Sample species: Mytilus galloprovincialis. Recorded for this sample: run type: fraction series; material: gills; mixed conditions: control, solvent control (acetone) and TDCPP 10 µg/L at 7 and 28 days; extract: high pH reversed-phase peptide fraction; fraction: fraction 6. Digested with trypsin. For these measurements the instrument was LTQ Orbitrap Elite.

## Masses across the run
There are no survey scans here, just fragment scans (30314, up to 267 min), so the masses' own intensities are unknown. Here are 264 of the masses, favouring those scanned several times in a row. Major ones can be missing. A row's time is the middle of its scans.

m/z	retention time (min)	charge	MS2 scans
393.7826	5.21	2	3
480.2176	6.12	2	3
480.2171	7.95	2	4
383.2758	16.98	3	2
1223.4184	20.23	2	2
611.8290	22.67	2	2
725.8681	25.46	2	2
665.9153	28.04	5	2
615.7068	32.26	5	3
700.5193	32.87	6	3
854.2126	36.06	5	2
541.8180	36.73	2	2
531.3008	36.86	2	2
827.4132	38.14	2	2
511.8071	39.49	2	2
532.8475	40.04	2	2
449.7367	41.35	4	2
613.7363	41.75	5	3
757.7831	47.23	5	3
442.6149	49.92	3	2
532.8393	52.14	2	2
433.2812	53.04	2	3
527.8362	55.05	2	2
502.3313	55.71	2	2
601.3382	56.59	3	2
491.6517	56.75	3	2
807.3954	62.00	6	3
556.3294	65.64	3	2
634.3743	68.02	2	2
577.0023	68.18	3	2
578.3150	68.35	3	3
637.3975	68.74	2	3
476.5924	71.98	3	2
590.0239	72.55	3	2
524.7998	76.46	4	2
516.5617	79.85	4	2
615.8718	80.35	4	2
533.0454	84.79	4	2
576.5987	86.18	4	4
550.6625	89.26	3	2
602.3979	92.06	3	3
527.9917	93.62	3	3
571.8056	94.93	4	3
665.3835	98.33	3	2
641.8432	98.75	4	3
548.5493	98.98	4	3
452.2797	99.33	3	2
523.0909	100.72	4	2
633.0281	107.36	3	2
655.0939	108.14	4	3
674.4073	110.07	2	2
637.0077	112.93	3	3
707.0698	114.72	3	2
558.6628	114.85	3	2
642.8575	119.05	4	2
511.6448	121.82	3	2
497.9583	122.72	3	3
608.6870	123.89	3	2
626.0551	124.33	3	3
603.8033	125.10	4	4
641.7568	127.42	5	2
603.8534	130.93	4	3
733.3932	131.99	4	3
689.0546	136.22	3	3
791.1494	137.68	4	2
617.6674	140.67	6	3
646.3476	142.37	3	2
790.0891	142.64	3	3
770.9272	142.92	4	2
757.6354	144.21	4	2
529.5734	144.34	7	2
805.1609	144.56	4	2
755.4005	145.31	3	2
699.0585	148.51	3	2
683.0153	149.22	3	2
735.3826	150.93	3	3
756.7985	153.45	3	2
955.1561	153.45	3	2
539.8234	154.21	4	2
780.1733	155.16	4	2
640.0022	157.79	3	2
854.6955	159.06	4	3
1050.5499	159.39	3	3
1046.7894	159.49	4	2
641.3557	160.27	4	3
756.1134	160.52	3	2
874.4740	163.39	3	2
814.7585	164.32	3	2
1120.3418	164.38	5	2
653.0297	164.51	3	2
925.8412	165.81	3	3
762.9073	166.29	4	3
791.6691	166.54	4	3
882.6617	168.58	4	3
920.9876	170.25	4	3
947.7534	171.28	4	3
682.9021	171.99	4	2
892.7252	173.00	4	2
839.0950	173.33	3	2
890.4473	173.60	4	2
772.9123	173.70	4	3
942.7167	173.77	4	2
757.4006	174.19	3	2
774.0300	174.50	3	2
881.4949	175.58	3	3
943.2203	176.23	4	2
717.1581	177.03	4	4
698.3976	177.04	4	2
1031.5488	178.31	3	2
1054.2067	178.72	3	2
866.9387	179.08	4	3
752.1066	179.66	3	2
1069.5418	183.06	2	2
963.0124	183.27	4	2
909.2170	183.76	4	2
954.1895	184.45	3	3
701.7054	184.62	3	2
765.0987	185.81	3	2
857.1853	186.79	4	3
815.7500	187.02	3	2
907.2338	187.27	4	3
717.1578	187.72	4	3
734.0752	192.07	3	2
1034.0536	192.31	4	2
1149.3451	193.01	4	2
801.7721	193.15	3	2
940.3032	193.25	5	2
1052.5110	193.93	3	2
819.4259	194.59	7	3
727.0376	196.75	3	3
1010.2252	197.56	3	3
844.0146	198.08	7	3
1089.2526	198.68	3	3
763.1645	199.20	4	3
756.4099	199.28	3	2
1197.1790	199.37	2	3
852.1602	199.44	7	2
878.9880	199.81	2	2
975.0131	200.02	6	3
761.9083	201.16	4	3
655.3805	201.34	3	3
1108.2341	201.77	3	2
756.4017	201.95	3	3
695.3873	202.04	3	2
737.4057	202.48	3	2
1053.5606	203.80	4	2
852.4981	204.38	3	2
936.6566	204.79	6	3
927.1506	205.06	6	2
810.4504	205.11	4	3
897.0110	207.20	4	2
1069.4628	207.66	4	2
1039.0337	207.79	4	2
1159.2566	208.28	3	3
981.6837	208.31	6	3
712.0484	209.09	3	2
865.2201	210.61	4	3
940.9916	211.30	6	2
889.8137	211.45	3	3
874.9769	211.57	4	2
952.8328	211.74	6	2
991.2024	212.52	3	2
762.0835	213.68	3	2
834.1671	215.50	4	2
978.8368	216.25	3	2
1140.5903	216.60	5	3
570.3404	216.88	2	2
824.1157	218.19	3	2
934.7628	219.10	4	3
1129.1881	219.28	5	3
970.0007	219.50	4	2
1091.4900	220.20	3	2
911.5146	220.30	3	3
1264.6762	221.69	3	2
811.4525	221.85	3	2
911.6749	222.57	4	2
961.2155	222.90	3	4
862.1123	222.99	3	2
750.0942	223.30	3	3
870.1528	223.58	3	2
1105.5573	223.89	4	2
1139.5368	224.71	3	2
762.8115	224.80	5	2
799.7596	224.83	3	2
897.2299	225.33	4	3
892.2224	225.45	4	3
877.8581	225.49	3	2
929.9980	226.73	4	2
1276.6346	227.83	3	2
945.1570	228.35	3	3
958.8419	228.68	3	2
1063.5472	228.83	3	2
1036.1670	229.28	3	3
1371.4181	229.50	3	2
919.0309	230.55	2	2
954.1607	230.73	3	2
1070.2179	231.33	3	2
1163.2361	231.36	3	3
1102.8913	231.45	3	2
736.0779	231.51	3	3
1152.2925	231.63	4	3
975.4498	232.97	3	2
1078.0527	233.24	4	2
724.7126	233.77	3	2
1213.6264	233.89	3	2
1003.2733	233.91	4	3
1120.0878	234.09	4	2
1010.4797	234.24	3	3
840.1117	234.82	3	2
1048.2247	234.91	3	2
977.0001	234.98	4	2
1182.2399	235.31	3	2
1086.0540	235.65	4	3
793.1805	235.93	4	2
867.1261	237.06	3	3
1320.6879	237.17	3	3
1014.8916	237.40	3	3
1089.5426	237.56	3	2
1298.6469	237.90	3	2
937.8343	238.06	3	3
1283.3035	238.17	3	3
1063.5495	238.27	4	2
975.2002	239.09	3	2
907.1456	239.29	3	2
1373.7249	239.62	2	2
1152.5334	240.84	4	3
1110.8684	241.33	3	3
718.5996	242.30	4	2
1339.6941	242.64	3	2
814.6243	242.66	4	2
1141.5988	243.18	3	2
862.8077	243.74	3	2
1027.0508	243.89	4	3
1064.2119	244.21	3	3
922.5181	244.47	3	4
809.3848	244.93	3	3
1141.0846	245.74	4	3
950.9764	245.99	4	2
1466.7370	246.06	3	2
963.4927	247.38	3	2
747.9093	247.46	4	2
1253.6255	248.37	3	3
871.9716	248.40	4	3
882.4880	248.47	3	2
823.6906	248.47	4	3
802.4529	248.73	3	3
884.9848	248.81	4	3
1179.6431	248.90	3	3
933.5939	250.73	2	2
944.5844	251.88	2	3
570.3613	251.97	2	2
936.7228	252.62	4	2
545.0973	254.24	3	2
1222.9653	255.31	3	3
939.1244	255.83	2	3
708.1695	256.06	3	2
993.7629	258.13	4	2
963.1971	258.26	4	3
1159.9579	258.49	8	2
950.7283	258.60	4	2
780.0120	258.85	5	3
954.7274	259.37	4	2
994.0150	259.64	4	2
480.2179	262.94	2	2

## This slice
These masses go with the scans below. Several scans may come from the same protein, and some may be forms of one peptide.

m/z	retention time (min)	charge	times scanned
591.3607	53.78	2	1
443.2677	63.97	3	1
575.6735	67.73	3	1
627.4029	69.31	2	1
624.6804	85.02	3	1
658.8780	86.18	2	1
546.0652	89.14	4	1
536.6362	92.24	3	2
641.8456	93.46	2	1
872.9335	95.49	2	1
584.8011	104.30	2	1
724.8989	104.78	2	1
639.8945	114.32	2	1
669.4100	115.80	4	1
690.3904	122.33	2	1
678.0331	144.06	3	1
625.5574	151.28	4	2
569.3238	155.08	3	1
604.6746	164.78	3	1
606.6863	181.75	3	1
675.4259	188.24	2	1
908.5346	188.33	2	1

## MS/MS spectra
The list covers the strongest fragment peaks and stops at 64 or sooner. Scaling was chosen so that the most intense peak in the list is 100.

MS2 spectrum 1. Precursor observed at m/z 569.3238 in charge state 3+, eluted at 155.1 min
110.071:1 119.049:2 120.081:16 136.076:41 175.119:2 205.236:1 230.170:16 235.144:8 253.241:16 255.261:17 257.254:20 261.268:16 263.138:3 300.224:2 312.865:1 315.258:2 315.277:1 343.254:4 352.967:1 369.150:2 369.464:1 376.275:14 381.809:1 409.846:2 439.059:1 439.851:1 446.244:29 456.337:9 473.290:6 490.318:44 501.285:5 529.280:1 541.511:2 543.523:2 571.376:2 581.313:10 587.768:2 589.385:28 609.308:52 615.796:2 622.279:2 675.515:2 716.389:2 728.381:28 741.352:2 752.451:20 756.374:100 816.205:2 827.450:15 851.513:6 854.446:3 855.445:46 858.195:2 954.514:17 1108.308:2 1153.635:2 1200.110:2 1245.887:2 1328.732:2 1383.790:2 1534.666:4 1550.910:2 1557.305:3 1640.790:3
Ranking:
1) [+229.1629]-TDYFVVYVNK[+229.1629] [confident]
Source protein: CD80-like immunoglobulin C2-set domain-containing protein (MGAL_10B046992, A0A8B6GVE1)
Labelled peaks: y1 +K[+229.1629] = 376.275, y2 +N = 490.318, y3 +V = 589.385, y4 +Y = 752.451, y5 +V = 851.513, b2 +[+229.1629]-TD = 446.244, b3 +Y = 609.308, b4 +F = 756.374, b5 +V = 855.445, b6 +V = 954.514, y2-NH3 = 473.290, y3-H2O = 571.376, a3 = 581.313, a4 = 728.381, a5 = 827.450, int. VY-CO = 235.144, int. VY = 263.138, immonium F = 120.081, immonium Y = 136.076, whole tag = 230.170

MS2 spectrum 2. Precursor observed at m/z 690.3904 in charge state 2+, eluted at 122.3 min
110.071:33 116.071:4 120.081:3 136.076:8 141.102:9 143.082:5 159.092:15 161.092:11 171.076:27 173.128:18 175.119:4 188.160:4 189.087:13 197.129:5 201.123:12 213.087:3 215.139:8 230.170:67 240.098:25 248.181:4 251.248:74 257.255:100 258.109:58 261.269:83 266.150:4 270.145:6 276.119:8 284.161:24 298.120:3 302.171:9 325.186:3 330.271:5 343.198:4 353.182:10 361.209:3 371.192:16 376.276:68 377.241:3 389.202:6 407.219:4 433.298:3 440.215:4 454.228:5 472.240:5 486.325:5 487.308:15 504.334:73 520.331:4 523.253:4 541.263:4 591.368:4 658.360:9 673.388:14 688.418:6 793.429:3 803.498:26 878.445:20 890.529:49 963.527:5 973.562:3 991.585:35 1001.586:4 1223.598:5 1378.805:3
Ranking:
1) TSSLTSIWQK[+229.1629] [confident]
Source protein: Uncharacterized protein (MGAL_10B032120, A0A8B6CYA5)
Labelled peaks: y1 +K[+229.1629] = 376.276, y2 +Q = 504.334, y4 +IW = 803.498, y5 +S = 890.529, y6 +T = 991.585, b2 +TS = 189.087, b3 +S = 276.119, b4 +L = 389.202, y2-H2O = 486.325, y2-NH3 = 487.308, y3-NH3 = 673.388, y6-H2O = 973.562, b2-H2O = 171.076, b3-H2O = 258.109, b4-H2O = 371.192, b5-H2O = 472.240, a2 = 161.092, a4 = 361.209, int. SL-CO = 173.128, int. LT-H2O = 197.129, int. SL = 201.123, int. LT = 215.139, int. SLT-H2O = 284.161, int. SLT = 302.171, immonium W = 159.092, whole tag = 230.170

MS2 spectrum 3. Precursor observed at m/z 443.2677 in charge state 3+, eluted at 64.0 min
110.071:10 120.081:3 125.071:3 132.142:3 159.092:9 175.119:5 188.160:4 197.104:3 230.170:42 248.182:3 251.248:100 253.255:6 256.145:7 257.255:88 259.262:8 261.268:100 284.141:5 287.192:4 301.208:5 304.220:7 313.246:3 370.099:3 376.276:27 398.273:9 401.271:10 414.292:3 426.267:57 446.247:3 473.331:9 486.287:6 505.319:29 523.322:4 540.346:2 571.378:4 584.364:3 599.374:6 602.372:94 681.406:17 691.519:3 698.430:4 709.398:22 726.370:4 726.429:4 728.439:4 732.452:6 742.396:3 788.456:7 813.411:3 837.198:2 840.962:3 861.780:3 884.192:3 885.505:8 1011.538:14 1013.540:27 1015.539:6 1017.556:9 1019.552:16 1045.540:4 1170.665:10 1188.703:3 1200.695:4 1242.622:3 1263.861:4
Ranking:
1) [+229.1629]-GRPWPEK[+229.1629] [confident]
Source protein: Anaphase-promoting complex subunit 4-like WD40 domain-containing protein (MGAL_10B028271, A0A8B6BXY5)
Labelled peaks: y1 +K[+229.1629] = 376.276, y2 +E = 505.319, y3 +P = 602.372, y4 +W = 788.456, y5 +P = 885.505, b1 +[+229.1629]-G = 287.192, b3 +RP = 540.346, b4 +W = 726.429, y3-H2O = 584.364, b2-NH3 = 426.267, b3-NH3 = 523.322, b4-NH3 = 709.398, a4 = 698.430, immonium W = 159.092, whole tag = 230.170

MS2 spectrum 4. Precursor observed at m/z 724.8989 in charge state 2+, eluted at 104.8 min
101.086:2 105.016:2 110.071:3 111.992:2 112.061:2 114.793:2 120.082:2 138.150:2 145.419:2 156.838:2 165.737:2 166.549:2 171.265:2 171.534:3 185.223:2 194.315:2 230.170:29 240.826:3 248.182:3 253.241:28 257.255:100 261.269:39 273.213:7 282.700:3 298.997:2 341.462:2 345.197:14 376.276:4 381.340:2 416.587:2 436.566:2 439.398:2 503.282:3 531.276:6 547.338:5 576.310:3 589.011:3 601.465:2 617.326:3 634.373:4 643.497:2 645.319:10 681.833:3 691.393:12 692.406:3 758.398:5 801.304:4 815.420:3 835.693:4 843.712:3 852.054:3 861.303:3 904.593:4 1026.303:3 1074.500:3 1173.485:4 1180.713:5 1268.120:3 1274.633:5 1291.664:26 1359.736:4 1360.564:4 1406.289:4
Ranking:
1) [+229.1629]-DWNLGSGNK[+229.1629] [confident]
Source protein: Uncharacterized protein (MGAL_10B043688, A0A8B6BT83)
Labelled peaks: y1 +K[+229.1629] = 376.276, y3 +GN = 547.338, y4 +S = 634.373, y5 +G = 691.393, b1 +[+229.1629]-D = 345.197, b2 +W = 531.276, b3 +N = 645.319, b4 +L = 758.398, b5 +G = 815.420, a2 = 503.282, a3 = 617.326, whole tag = 230.170

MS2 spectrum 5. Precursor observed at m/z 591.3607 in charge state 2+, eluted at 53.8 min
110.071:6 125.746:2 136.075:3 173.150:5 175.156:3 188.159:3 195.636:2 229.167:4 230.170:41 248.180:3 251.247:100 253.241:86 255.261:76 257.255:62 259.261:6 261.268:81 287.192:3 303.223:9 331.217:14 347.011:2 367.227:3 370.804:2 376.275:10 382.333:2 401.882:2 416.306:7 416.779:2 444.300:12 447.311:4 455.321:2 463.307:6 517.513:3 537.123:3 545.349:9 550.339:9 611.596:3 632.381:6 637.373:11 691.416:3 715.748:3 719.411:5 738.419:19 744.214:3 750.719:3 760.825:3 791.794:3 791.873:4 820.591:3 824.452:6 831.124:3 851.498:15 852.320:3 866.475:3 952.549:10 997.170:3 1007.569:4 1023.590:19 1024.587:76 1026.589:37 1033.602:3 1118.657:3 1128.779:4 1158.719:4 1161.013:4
Ranking:
1) [+229.1629]-TLTSSSK[+229.1629] [confident]
Source protein: Fibropellin-1 (MGAL_10B054066, A0A8B6ETV1)
Labelled peaks: y1 +K[+229.1629] = 376.275, y2 +S = 463.307, y3 +S = 550.339, y4 +S = 637.373, y5 +T = 738.419, y6 +L = 851.498, b1 +[+229.1629]-T = 331.217, b2 +L = 444.300, b3 +T = 545.349, b4 +S = 632.381, b5 +S = 719.411, a1 = 303.223, a2 = 416.306, a5 = 691.416, whole tag = 230.170

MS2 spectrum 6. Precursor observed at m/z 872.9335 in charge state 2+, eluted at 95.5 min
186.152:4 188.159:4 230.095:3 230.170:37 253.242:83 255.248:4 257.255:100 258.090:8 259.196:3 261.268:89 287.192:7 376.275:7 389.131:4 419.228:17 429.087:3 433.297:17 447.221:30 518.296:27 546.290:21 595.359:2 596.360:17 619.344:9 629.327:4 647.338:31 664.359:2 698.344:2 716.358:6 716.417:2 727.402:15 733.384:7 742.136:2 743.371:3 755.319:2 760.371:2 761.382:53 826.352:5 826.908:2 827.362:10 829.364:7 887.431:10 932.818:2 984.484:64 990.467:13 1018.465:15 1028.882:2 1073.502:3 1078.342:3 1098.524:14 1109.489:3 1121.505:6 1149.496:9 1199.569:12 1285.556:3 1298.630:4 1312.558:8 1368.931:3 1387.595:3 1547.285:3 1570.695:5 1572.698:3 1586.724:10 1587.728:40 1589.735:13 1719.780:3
Ranking:
1) [+229.1629]-GC[+57.0215]VTNPC[+57.0215]MYGK[+229.1629] [confident]
Source protein: Uncharacterized protein (MGAL_10B032120, A0A8B6CYA5)
Labelled peaks: y1 +K[+229.1629] = 376.275, y2 +G = 433.297, y3 +Y = 596.360, y4 +M = 727.402, y5 +C[+57.0215] = 887.431, y6 +P = 984.484, y7 +N = 1098.524, y8 +T = 1199.569, y9 +V = 1298.630, b1 +[+229.1629]-G = 287.192, b2 +C[+57.0215] = 447.221, b3 +V = 546.290, b4 +T = 647.338, b5 +N = 761.382, b7 +PC[+57.0215] = 1018.465, b8 +M = 1149.496, b9 +Y = 1312.558, b4-H2O = 629.327, b5-H2O = 743.371, a1 = 259.196, a2 = 419.228, a3 = 518.296, a4 = 619.344, a5 = 733.384, a7 = 990.467, a8 = 1121.505, int. PC[+57.0215]-CO = 230.095, int. PC[+57.0215] = 258.090, int. PC[+57.0215]M = 389.131, whole tag = 230.170

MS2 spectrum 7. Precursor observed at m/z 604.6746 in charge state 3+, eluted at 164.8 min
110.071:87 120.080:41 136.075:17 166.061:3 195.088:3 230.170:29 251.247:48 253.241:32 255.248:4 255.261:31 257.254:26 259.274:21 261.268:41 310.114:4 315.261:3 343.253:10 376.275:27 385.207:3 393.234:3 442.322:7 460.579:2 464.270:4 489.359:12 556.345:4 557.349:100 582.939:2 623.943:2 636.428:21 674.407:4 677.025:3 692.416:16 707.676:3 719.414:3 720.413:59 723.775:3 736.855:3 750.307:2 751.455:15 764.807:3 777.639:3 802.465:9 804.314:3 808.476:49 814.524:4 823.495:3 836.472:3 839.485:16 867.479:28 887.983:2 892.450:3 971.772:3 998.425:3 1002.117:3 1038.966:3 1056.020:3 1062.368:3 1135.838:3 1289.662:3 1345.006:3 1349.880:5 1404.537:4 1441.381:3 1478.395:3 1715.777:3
Ranking:
1) [+229.1629]-LVDYFHGDFLK[+229.1629] [confident]
Source protein: EF-hand domain-containing protein (MGAL_10B057750, A0A8B6FD99)
Labelled peaks: y1 +K[+229.1629] = 376.275, y2 +L = 489.359, y3 +F = 636.428, y4 +D = 751.455, y5 +G = 808.476, b1 +[+229.1629]-L = 343.253, b2 +V = 442.322, b3 +D = 557.349, b4 +Y = 720.413, b5 +F = 867.479, y6-H2O++ = 464.270, a1 = 315.261, a4 = 692.416, a5 = 839.485, int. HG = 195.088, int. HGD = 310.114, immonium H = 110.071, immonium F = 120.080, immonium Y = 136.075, whole tag = 230.170

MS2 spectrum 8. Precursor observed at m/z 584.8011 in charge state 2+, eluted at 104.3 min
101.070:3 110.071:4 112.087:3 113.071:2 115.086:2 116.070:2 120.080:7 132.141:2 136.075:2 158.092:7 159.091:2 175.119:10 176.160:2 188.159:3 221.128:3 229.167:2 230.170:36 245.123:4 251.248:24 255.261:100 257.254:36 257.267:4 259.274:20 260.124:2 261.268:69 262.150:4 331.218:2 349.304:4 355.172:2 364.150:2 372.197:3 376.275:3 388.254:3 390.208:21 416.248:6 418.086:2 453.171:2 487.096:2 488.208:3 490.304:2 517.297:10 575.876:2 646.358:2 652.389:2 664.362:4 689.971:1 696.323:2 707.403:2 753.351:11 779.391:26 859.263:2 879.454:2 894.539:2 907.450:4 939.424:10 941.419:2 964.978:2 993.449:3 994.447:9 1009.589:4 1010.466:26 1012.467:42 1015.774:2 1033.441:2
Ranking:
1) [+229.1629]-WTFDQSR [confident]
Source protein: C-type lectin domain-containing protein (MGAL_10B081964, A0A8B6GMF2)
Labelled peaks: y1 +R = 175.119, y2 +S = 262.150, y3 +Q = 390.208, y6 +TFD = 753.351, b1 +[+229.1629]-W = 416.248, b2 +T = 517.297, b3 +F = 664.362, b4 +D = 779.391, b5 +Q = 907.450, y1-NH3 = 158.092, y2-NH3 = 245.123, y3-H2O = 372.197, y4-NH3 = 488.208, b3-H2O = 646.358, a1 = 388.254, a5 = 879.454, int. TFD = 364.150, immonium Q = 101.070, immonium R-NH3 = 112.087, immonium F = 120.080, immonium W = 159.091, whole tag = 230.170

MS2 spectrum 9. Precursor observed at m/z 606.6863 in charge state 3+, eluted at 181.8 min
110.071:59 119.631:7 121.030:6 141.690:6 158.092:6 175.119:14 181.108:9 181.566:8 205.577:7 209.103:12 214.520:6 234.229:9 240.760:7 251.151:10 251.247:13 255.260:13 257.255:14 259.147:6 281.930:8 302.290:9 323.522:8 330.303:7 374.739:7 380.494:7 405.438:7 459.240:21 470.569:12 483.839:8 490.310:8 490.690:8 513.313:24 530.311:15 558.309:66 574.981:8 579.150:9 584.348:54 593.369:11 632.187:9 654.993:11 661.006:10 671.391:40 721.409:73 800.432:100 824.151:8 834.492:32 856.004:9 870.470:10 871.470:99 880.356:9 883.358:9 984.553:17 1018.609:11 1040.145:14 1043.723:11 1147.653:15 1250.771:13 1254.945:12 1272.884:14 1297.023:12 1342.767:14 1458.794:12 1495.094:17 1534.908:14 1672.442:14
Ranking:
1) [+229.1629]-DNVIEAIIHAAGPIR [confident]
Source protein: ATP-dependent DNA helicase (MGAL_10B035605, A0A8B6BUT4)
Labelled peaks: y1 +R = 175.119, y5 = 513.313, y6 +A = 584.348, y7 +H = 721.409, y8 +I = 834.492, y10 +AI = 1018.609, y11 +E = 1147.653, b2 +[+229.1629]-DN = 459.240, b3 +V = 558.309, b4 +I = 671.391, b5 +E = 800.432, b6 +A = 871.470, b7 +I = 984.553, y1-NH3 = 158.092, a3 = 530.311, int. HA-CO = 181.108, int. HA = 209.103, int. IH = 251.151, immonium H = 110.071

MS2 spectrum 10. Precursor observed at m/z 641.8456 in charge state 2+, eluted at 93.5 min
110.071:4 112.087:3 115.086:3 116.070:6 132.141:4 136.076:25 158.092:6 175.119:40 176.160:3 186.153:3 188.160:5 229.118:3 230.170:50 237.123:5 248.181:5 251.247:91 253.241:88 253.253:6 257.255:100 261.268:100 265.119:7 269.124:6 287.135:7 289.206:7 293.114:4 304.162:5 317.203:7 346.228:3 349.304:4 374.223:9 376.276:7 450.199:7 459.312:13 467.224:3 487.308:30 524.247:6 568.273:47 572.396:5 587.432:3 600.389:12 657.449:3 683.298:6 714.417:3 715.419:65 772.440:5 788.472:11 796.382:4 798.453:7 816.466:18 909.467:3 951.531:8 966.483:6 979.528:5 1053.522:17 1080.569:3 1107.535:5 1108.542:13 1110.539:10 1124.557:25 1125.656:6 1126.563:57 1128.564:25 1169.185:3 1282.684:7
Ranking:
1) [+229.1629]-SGLIDTYER [confident]
Source protein: Mitochondria-eating protein (MGAL_10B062351, A0A8B6E895)
Labelled peaks: y1 +R = 175.119, y2 +E = 304.162, y3 +Y = 467.224, y4 +T = 568.273, y5 +D = 683.298, y6 +I = 796.382, y7 +L = 909.467, y8 +G = 966.483, b1 +[+229.1629]-S = 317.203, b2 +G = 374.223, b3 +L = 487.308, b4 +I = 600.389, b5 +D = 715.419, b6 +T = 816.466, b7 +Y = 979.528, y1-NH3 = 158.092, y2-NH3 = 287.135, y3-NH3 = 450.199, b6-H2O = 798.453, a1 = 289.206, a2 = 346.228, a3 = 459.312, a4 = 572.396, a6 = 788.472, a7 = 951.531, precursor = 1282.684, immonium R-NH3 = 112.087, immonium Y = 136.076, whole tag = 230.170

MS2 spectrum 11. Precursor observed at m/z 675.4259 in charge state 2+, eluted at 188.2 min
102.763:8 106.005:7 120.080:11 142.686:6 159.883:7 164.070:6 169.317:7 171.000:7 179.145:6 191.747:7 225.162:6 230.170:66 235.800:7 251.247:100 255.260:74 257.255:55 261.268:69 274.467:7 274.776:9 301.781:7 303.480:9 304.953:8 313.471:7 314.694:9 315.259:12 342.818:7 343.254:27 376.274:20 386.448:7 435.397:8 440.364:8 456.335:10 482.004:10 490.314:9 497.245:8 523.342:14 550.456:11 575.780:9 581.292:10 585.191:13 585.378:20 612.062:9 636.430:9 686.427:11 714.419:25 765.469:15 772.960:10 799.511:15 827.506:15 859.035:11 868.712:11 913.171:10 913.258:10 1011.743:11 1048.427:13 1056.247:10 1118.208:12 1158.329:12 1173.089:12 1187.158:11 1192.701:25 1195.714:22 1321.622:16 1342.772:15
Ranking:
1) [+229.1629]-LLEELFK[+229.1629] [possible]
2) [+229.1629]-LLEEIFK[+229.1629] [unlikely]
Source protein: EF-hand domain-containing protein (MGAL_10B057750, A0A8B6FD99), if the peptide is right
Labelled peaks (top candidate): y1 +K[+229.1629] = 376.274, y2 +F = 523.342, y3 +L = 636.430, y4 +E = 765.469, b1 +[+229.1629]-L = 343.254, b2 +L = 456.335, b3 +E = 585.378, b4 +E = 714.419, b5 +L = 827.506, a1 = 315.259, a4 = 686.427, a5 = 799.511, immonium F = 120.080, whole tag = 230.170

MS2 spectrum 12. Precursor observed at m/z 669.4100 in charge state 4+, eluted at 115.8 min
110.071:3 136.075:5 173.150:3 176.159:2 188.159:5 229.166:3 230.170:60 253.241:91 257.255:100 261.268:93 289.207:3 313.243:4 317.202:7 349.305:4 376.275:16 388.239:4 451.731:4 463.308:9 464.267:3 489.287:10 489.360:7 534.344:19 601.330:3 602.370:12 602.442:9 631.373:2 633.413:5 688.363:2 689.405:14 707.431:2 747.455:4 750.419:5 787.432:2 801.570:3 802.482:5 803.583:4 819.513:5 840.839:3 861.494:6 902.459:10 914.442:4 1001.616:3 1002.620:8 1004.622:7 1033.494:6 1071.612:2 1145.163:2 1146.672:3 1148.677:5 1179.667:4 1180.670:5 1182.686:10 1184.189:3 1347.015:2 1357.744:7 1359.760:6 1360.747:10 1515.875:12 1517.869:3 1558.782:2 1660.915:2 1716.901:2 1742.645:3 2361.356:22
Ranking:
1) [+229.1629]-SATISLK[+229.1629]PDDNDK[+229.1629]ILK[+229.1629] [probable]
Source protein: CD80-like immunoglobulin C2-set domain-containing protein (MGAL_10B046992, A0A8B6GVE1)
Labelled peaks: y1 +K[+229.1629] = 376.275, y2 +L = 489.360, y3 +I = 602.442, y9 = 1515.875, b1 +[+229.1629]-S = 317.202, b2 +A = 388.239, b3 +T = 489.287, b4 +I = 602.370, b5 +S = 689.405, b6 +L = 802.482, a1 = 289.207, whole tag = 230.170

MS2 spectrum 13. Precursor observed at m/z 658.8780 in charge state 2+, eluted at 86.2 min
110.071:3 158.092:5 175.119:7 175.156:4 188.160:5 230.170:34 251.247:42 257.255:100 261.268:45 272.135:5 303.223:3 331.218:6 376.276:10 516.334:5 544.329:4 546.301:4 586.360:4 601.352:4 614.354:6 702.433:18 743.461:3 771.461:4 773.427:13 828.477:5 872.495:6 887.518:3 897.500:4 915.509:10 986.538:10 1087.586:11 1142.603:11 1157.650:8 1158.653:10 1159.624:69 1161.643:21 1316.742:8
Ranking:
1) [+229.1629]-TNVGGIGSIGGR [confident]
Source protein: Uncharacterized protein (MGAL_10B043688, A0A8B6BT83)
Labelled peaks: y1 +R = 175.119, y6 = 546.301, y9 +GGI = 773.427, y10 +V = 872.495, y11 +N = 986.538, b1 +[+229.1629]-T = 331.218, b3 +NV = 544.329, b4 +G = 601.352, b6 +GI = 771.461, b7 +G = 828.477, b8 +S = 915.509, y1-NH3 = 158.092, y3-NH3 = 272.135, b8-H2O = 897.500, a1 = 303.223, a3 = 516.334, a6 = 743.461, a8 = 887.518, precursor = 1316.742, whole tag = 230.170

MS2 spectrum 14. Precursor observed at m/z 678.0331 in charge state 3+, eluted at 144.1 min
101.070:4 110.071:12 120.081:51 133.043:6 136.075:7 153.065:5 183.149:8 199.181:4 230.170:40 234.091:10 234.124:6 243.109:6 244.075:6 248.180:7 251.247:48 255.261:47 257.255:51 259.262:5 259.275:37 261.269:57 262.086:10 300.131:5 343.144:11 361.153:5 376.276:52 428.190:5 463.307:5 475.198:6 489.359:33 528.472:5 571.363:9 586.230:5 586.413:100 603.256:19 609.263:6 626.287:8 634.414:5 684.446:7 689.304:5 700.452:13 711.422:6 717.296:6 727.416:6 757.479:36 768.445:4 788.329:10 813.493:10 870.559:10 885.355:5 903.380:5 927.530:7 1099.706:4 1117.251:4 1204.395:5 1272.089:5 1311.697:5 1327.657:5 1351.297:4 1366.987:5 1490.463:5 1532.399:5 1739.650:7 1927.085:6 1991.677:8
Ranking:
1) C[+57.0215]TVNQNANFLIGNPLK[+229.1629] [confident]
Source protein: CD80-like immunoglobulin C2-set domain-containing protein (MGAL_10B046992, A0A8B6GVE1)
Labelled peaks: y1 +K[+229.1629] = 376.276, y2 +L = 489.359, y3 +P = 586.413, y4 +N = 700.452, y5 +G = 757.479, y6 +I = 870.559, b2 +C[+57.0215]T = 262.086, b3 +V = 361.153, b4 +N = 475.198, b5 +Q = 603.256, b6 +N = 717.296, b7 +A = 788.329, y15-H2O++ = 927.530, b2-H2O = 244.075, b3-H2O = 343.144, b5-NH3 = 586.230, b8-NH3 = 885.355, a1 = 133.043, a2 = 234.091, a6 = 689.304, int. NQ = 243.109, int. NAN = 300.131, int. NQNA = 428.190, immonium Q = 101.070, immonium F = 120.081, whole tag = 230.170

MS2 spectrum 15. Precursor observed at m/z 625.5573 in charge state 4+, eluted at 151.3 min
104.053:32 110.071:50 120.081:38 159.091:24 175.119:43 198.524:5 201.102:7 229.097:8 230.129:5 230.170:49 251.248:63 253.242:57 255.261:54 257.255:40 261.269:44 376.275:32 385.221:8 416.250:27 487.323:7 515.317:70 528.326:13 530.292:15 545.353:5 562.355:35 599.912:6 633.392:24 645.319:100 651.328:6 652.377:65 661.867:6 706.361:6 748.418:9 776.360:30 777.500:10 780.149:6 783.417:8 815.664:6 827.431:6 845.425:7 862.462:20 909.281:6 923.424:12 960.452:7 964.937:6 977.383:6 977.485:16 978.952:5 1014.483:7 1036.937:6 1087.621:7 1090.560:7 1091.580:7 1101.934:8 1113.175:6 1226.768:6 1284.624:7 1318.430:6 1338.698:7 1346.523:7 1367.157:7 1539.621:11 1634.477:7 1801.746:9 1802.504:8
Ranking:
1) [+229.1629]-WNDMFSQDRLDAMDTLRR [confident]
Source protein: Mitochondria-eating protein (MGAL_10B062351, A0A8B6E895)
Labelled peaks: y1 +R = 175.119, y4 +TLR = 545.353, y7 +AMD = 862.462, y8 +D = 977.485, y9 +L = 1090.560, b1 +[+229.1629]-W = 416.250, b2 +N = 530.292, b3 +D = 645.319, b4 +M = 776.360, b5 +F = 923.424, y4-NH3 = 528.326, y7-NH3 = 845.425, y8-NH3 = 960.452, int. DRL = 385.221, immonium M = 104.053, immonium F = 120.081, immonium W = 159.091, whole tag = 230.170

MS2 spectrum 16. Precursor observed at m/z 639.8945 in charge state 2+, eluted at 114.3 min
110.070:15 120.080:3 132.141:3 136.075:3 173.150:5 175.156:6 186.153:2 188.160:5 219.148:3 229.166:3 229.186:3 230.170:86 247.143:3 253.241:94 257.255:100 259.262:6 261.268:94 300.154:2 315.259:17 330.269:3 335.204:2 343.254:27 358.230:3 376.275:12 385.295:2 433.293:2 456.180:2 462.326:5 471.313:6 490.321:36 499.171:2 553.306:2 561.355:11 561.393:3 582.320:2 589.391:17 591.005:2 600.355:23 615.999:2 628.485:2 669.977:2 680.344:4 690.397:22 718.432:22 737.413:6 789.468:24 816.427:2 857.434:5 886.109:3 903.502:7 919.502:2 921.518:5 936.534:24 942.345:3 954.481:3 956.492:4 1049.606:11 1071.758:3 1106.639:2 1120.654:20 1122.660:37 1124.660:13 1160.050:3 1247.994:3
Ranking:
1) [+229.1629]-LFVEANK[+229.1629] [confident]
Source protein: Uncharacterized protein (MGAL_10B032120, A0A8B6CYA5)
Labelled peaks: y1 +K[+229.1629] = 376.275, y3 +AN = 561.355, y4 +E = 690.397, y6 +FV = 936.534, b1 +[+229.1629]-L = 343.254, b2 +F = 490.321, b3 +V = 589.391, b4 +E = 718.432, b5 +A = 789.468, y6-NH3 = 919.502, a1 = 315.259, a2 = 462.326, a3 = 561.393, int. VEA = 300.154, immonium F = 120.080, whole tag = 230.170

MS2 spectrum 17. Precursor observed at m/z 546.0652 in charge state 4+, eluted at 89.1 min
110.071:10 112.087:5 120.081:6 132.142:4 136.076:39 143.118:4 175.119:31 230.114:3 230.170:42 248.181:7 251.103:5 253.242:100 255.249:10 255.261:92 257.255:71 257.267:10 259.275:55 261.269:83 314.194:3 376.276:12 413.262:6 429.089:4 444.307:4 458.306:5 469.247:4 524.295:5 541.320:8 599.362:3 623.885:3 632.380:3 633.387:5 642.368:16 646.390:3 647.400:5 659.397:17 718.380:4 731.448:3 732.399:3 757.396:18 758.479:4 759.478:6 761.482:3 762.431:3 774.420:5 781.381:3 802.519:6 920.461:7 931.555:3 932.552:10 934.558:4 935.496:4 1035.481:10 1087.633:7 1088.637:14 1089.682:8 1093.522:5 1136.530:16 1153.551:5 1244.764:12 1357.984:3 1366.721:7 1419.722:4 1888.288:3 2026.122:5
Ranking:
1) [+229.1629]-SK[+229.1629]AGLLTDYDTQVRR [confident]
Source protein: Mitochondria-eating protein (MGAL_10B062351, A0A8B6E895)
Labelled peaks: y1 +R = 175.119, y5 = 659.397, y6 +D = 774.420, y7++ +Y = 469.247, y9 +TD = 1153.551, b4 = 802.519, b5++ +L = 458.306, b8 +LTD = 1244.764, y2-NH3 = 314.194, y3-NH3 = 413.262, y4-NH3 = 541.320, y5-NH3 = 642.368, y6-NH3 = 757.396, y7-NH3 = 920.461, y8-NH3 = 1035.481, y9-NH3 = 1136.530, y12-NH3 = 1419.722, immonium R-NH3 = 112.087, immonium Y = 136.076, whole tag = 230.170

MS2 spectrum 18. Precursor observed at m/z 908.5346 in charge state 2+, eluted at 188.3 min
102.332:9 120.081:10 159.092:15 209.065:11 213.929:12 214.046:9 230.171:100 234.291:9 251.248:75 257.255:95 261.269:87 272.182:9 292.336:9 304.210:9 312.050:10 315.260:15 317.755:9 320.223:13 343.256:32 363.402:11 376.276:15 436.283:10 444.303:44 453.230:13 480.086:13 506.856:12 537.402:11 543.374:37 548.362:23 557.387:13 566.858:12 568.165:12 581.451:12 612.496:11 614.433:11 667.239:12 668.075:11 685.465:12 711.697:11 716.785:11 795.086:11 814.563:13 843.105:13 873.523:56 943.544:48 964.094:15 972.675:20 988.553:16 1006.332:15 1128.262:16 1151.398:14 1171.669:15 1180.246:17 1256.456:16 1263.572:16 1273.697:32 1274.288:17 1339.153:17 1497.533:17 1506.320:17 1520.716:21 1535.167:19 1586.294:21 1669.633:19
Ranking:
1) [+229.1629]-ITVWVDPLDATK[+229.1629] [confident]
Source protein: inositol-phosphate phosphatase (MGAL_10B081357, A0A8B6HK39)
Labelled peaks: y1 +K[+229.1629] = 376.276, y3 +AT = 548.362, y6 +PLD = 873.523, y7 +D = 988.553, y9 +WV = 1273.697, b1 +[+229.1629]-I = 343.256, b2 +T = 444.303, b3 +V = 543.374, b6 +WVD = 943.544, a1 = 315.260, immonium W = 159.092, whole tag = 230.171

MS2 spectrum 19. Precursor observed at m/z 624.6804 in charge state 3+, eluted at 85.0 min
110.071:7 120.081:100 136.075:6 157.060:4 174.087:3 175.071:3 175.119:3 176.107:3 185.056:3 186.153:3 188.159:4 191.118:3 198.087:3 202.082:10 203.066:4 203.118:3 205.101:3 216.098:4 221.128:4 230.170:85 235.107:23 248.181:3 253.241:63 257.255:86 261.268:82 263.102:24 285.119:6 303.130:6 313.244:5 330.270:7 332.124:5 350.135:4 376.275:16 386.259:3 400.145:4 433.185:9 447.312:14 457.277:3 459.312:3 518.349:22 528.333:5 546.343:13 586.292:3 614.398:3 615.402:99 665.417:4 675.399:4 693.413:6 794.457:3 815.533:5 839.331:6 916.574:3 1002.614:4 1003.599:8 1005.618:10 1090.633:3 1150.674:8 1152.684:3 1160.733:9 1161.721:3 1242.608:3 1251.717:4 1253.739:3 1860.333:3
Ranking:
1) FDSNTFSTK[+229.1629]PAAK[+229.1629] [confident]
Source protein: Uncharacterized protein (MGAL_10B032120, A0A8B6CYA5)
Labelled peaks: y1 +K[+229.1629] = 376.275, y2 +A = 447.312, y3 +A = 518.349, y4 +P = 615.402, y7 +STK[+229.1629] = 1160.733, b2 +FD = 263.102, b3 +S = 350.135, b3-H2O = 332.124, a2 = 235.107, int. SNT-H2O = 285.119, int. SNT = 303.130, int. STK[+229.1629]-H2O = 528.333, int. STK[+229.1629] = 546.343, int. FSTK[+229.1629] = 693.413, immonium F = 120.081, whole tag = 230.170

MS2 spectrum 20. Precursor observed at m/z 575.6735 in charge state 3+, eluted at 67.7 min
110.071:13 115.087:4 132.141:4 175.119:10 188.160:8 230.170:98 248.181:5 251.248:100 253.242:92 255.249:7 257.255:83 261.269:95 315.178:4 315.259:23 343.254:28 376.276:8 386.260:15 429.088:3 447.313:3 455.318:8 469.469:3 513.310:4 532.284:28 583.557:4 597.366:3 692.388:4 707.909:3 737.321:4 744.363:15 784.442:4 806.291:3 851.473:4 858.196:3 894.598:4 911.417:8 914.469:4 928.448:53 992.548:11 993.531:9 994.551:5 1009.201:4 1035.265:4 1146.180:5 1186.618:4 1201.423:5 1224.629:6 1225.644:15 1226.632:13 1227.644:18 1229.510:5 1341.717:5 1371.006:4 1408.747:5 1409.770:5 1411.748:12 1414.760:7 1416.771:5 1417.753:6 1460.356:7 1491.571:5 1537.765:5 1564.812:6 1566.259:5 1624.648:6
Ranking:
1) [+229.1629]-LPK[+229.1629]PSPDQQTR [confident]
Source protein: Uncharacterized protein (MGAL_10B077150, A0A8B6D6F2)
Labelled peaks: y1 +R = 175.119, y4 +QQT = 532.284, y6 +PD = 744.363, y8 +PS = 928.448, b1 +[+229.1629]-L = 343.254, b7++ = 597.366, y8-NH3 = 911.417, a1 = 315.259, whole tag = 230.170

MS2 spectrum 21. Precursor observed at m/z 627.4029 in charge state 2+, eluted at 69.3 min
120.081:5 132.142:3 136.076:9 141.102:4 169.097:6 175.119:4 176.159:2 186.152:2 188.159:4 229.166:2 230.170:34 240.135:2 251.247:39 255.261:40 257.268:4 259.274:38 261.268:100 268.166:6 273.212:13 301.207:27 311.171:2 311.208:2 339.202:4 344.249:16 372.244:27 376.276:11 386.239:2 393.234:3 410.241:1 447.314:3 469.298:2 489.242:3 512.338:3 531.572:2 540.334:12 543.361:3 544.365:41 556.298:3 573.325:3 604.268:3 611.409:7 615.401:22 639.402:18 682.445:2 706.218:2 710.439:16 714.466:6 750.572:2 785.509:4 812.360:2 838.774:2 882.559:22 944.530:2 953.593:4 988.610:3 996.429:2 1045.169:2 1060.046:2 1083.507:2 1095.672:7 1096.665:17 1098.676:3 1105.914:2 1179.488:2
Ranking:
1) [+229.1629]-AAPAVAPAK[+229.1629] [confident]
Source protein: Histone H1/5 (MGAL_10B020906, A0A8B6HL96)
Labelled peaks: y1 +K[+229.1629] = 376.276, y2 +A = 447.314, y3 +P = 544.365, y4 +A = 615.401, y5 +V = 714.466, y6 +A = 785.509, y7 +P = 882.559, y8 +A = 953.593, b1 +[+229.1629]-A = 301.207, b2 +A = 372.244, b3 +P = 469.298, b4 +A = 540.334, b5 +V = 639.402, b6 +A = 710.439, a1 = 273.212, a2 = 344.249, a4 = 512.338, a5 = 611.409, a6 = 682.445, int. APA = 240.135, int. PAV = 268.166, int. APAV = 339.202, whole tag = 230.170

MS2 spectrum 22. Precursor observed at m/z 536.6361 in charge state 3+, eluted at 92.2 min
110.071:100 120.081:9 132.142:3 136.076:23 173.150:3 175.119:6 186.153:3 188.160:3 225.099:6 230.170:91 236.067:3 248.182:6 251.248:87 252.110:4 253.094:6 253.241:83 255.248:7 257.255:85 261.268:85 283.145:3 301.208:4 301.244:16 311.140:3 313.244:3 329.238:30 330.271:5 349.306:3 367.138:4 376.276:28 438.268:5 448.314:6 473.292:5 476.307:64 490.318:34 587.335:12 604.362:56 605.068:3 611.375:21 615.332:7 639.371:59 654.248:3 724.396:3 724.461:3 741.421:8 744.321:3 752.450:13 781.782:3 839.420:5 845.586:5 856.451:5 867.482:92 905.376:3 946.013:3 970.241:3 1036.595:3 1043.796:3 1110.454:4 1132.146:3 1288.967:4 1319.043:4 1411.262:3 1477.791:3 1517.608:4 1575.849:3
Ranking:
1) [+229.1629]-VFYIDHNNK[+229.1629] [confident]
Source protein: E3 ubiquitin-protein ligase (MGAL_10B043255, A0A8B6CWC4)
Labelled peaks: y1 +K[+229.1629] = 376.276, y2 +N = 490.318, y3 +N = 604.362, y4 +H = 741.421, y5 +D = 856.451, b1 +[+229.1629]-V = 329.238, b2 +F = 476.307, b3 +Y = 639.371, b4 +I = 752.450, b5 +D = 867.482, y2-NH3 = 473.292, y3-NH3 = 587.335, y4-NH3 = 724.396, y5-NH3 = 839.420, a1 = 301.244, a2 = 448.314, a3 = 611.375, a4 = 724.461, int. DH-CO = 225.099, int. HN = 252.110, int. DH = 253.094, int. FY-CO = 283.145, int. FY = 311.140, int. DHN = 367.138, immonium H = 110.071, immonium F = 120.081, immonium Y = 136.076, whole tag = 230.170

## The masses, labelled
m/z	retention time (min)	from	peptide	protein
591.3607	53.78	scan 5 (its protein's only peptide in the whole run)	[+229.1629]-TLTSSSK[+229.1629]	Fibropellin-1 (A0A8B6ETV1) (rests on one peptide)
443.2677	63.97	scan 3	[+229.1629]-GRPWPEK[+229.1629]	Anaphase-promoting complex subunit 4-like WD40 domain-containing protein (A0A8B6BXY5)
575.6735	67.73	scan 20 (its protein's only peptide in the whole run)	[+229.1629]-LPK[+229.1629]PSPDQQTR	Uncharacterized protein (A0A8B6D6F2) (rests on one peptide)
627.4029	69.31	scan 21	[+229.1629]-AAPAVAPAK[+229.1629]	Histone H1/5 (A0A8B6HL96)
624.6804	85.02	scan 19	FDSNTFSTK[+229.1629]PAAK[+229.1629]	Uncharacterized protein (A0A8B6CYA5)
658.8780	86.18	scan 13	[+229.1629]-TNVGGIGSIGGR	Uncharacterized protein (A0A8B6BT83)
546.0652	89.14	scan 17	[+229.1629]-SK[+229.1629]AGLLTDYDTQVRR	Mitochondria-eating protein (A0A8B6E895)
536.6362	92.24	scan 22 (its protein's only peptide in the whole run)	[+229.1629]-VFYIDHNNK[+229.1629]	E3 ubiquitin-protein ligase (A0A8B6CWC4) (rests on one peptide)
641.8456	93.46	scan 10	[+229.1629]-SGLIDTYER	Mitochondria-eating protein (A0A8B6E895)
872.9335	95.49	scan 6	[+229.1629]-GC[+57.0215]VTNPC[+57.0215]MYGK[+229.1629]	Uncharacterized protein (A0A8B6CYA5)
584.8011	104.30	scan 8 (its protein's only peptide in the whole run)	[+229.1629]-WTFDQSR	C-type lectin domain-containing protein (A0A8B6GMF2) (rests on one peptide)
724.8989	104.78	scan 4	[+229.1629]-DWNLGSGNK[+229.1629]	Uncharacterized protein (A0A8B6BT83)
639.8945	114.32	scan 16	[+229.1629]-LFVEANK[+229.1629]	Uncharacterized protein (A0A8B6CYA5)
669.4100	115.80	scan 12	[+229.1629]-SATISLK[+229.1629]PDDNDK[+229.1629]ILK[+229.1629]	CD80-like immunoglobulin C2-set domain-containing protein (A0A8B6GVE1)
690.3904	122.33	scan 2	TSSLTSIWQK[+229.1629]	Uncharacterized protein (A0A8B6CYA5)
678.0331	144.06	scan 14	C[+57.0215]TVNQNANFLIGNPLK[+229.1629]	CD80-like immunoglobulin C2-set domain-containing protein (A0A8B6GVE1)
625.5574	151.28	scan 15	[+229.1629]-WNDMFSQDRLDAMDTLRR	Mitochondria-eating protein (A0A8B6E895)
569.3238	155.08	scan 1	[+229.1629]-TDYFVVYVNK[+229.1629]	CD80-like immunoglobulin C2-set domain-containing protein (A0A8B6GVE1)
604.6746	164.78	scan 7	[+229.1629]-LVDYFHGDFLK[+229.1629]	EF-hand domain-containing protein (A0A8B6FD99)
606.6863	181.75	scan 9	[+229.1629]-DNVIEAIIHAAGPIR	ATP-dependent DNA helicase (A0A8B6BUT4)
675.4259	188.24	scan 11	[+229.1629]-LLEELFK[+229.1629] (uncertain)	EF-hand domain-containing protein (A0A8B6FD99), if the peptide is right
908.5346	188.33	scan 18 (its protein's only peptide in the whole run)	[+229.1629]-ITVWVDPLDATK[+229.1629]	inositol-phosphate phosphatase (A0A8B6HK39) (rests on one peptide)

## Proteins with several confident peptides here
- Scans 1, 12 and 14: 3 peptides of CD80-like immunoglobulin C2-set domain-containing protein (MGAL_10B046992, A0A8B6GVE1). These scans cover residues 43-58, 217-232 and 340-349 of its 387 residues.
- Scans 2, 6, 16 and 19: 4 peptides of Uncharacterized protein (MGAL_10B032120, A0A8B6CYA5). These scans cover residues 142-154, 166-176, 499-505 and 792-801 of its 856 residues.
- Scans 4 and 13: 2 peptides of Uncharacterized protein (MGAL_10B043688, A0A8B6BT83). These scans cover residues 66-77 and 129-137 of its 409 residues.
- Scans 10, 15 and 17: 3 peptides of Mitochondria-eating protein (MGAL_10B062351, A0A8B6E895). These scans cover residues 188-202, 258-266 and 325-342 of its 810 residues.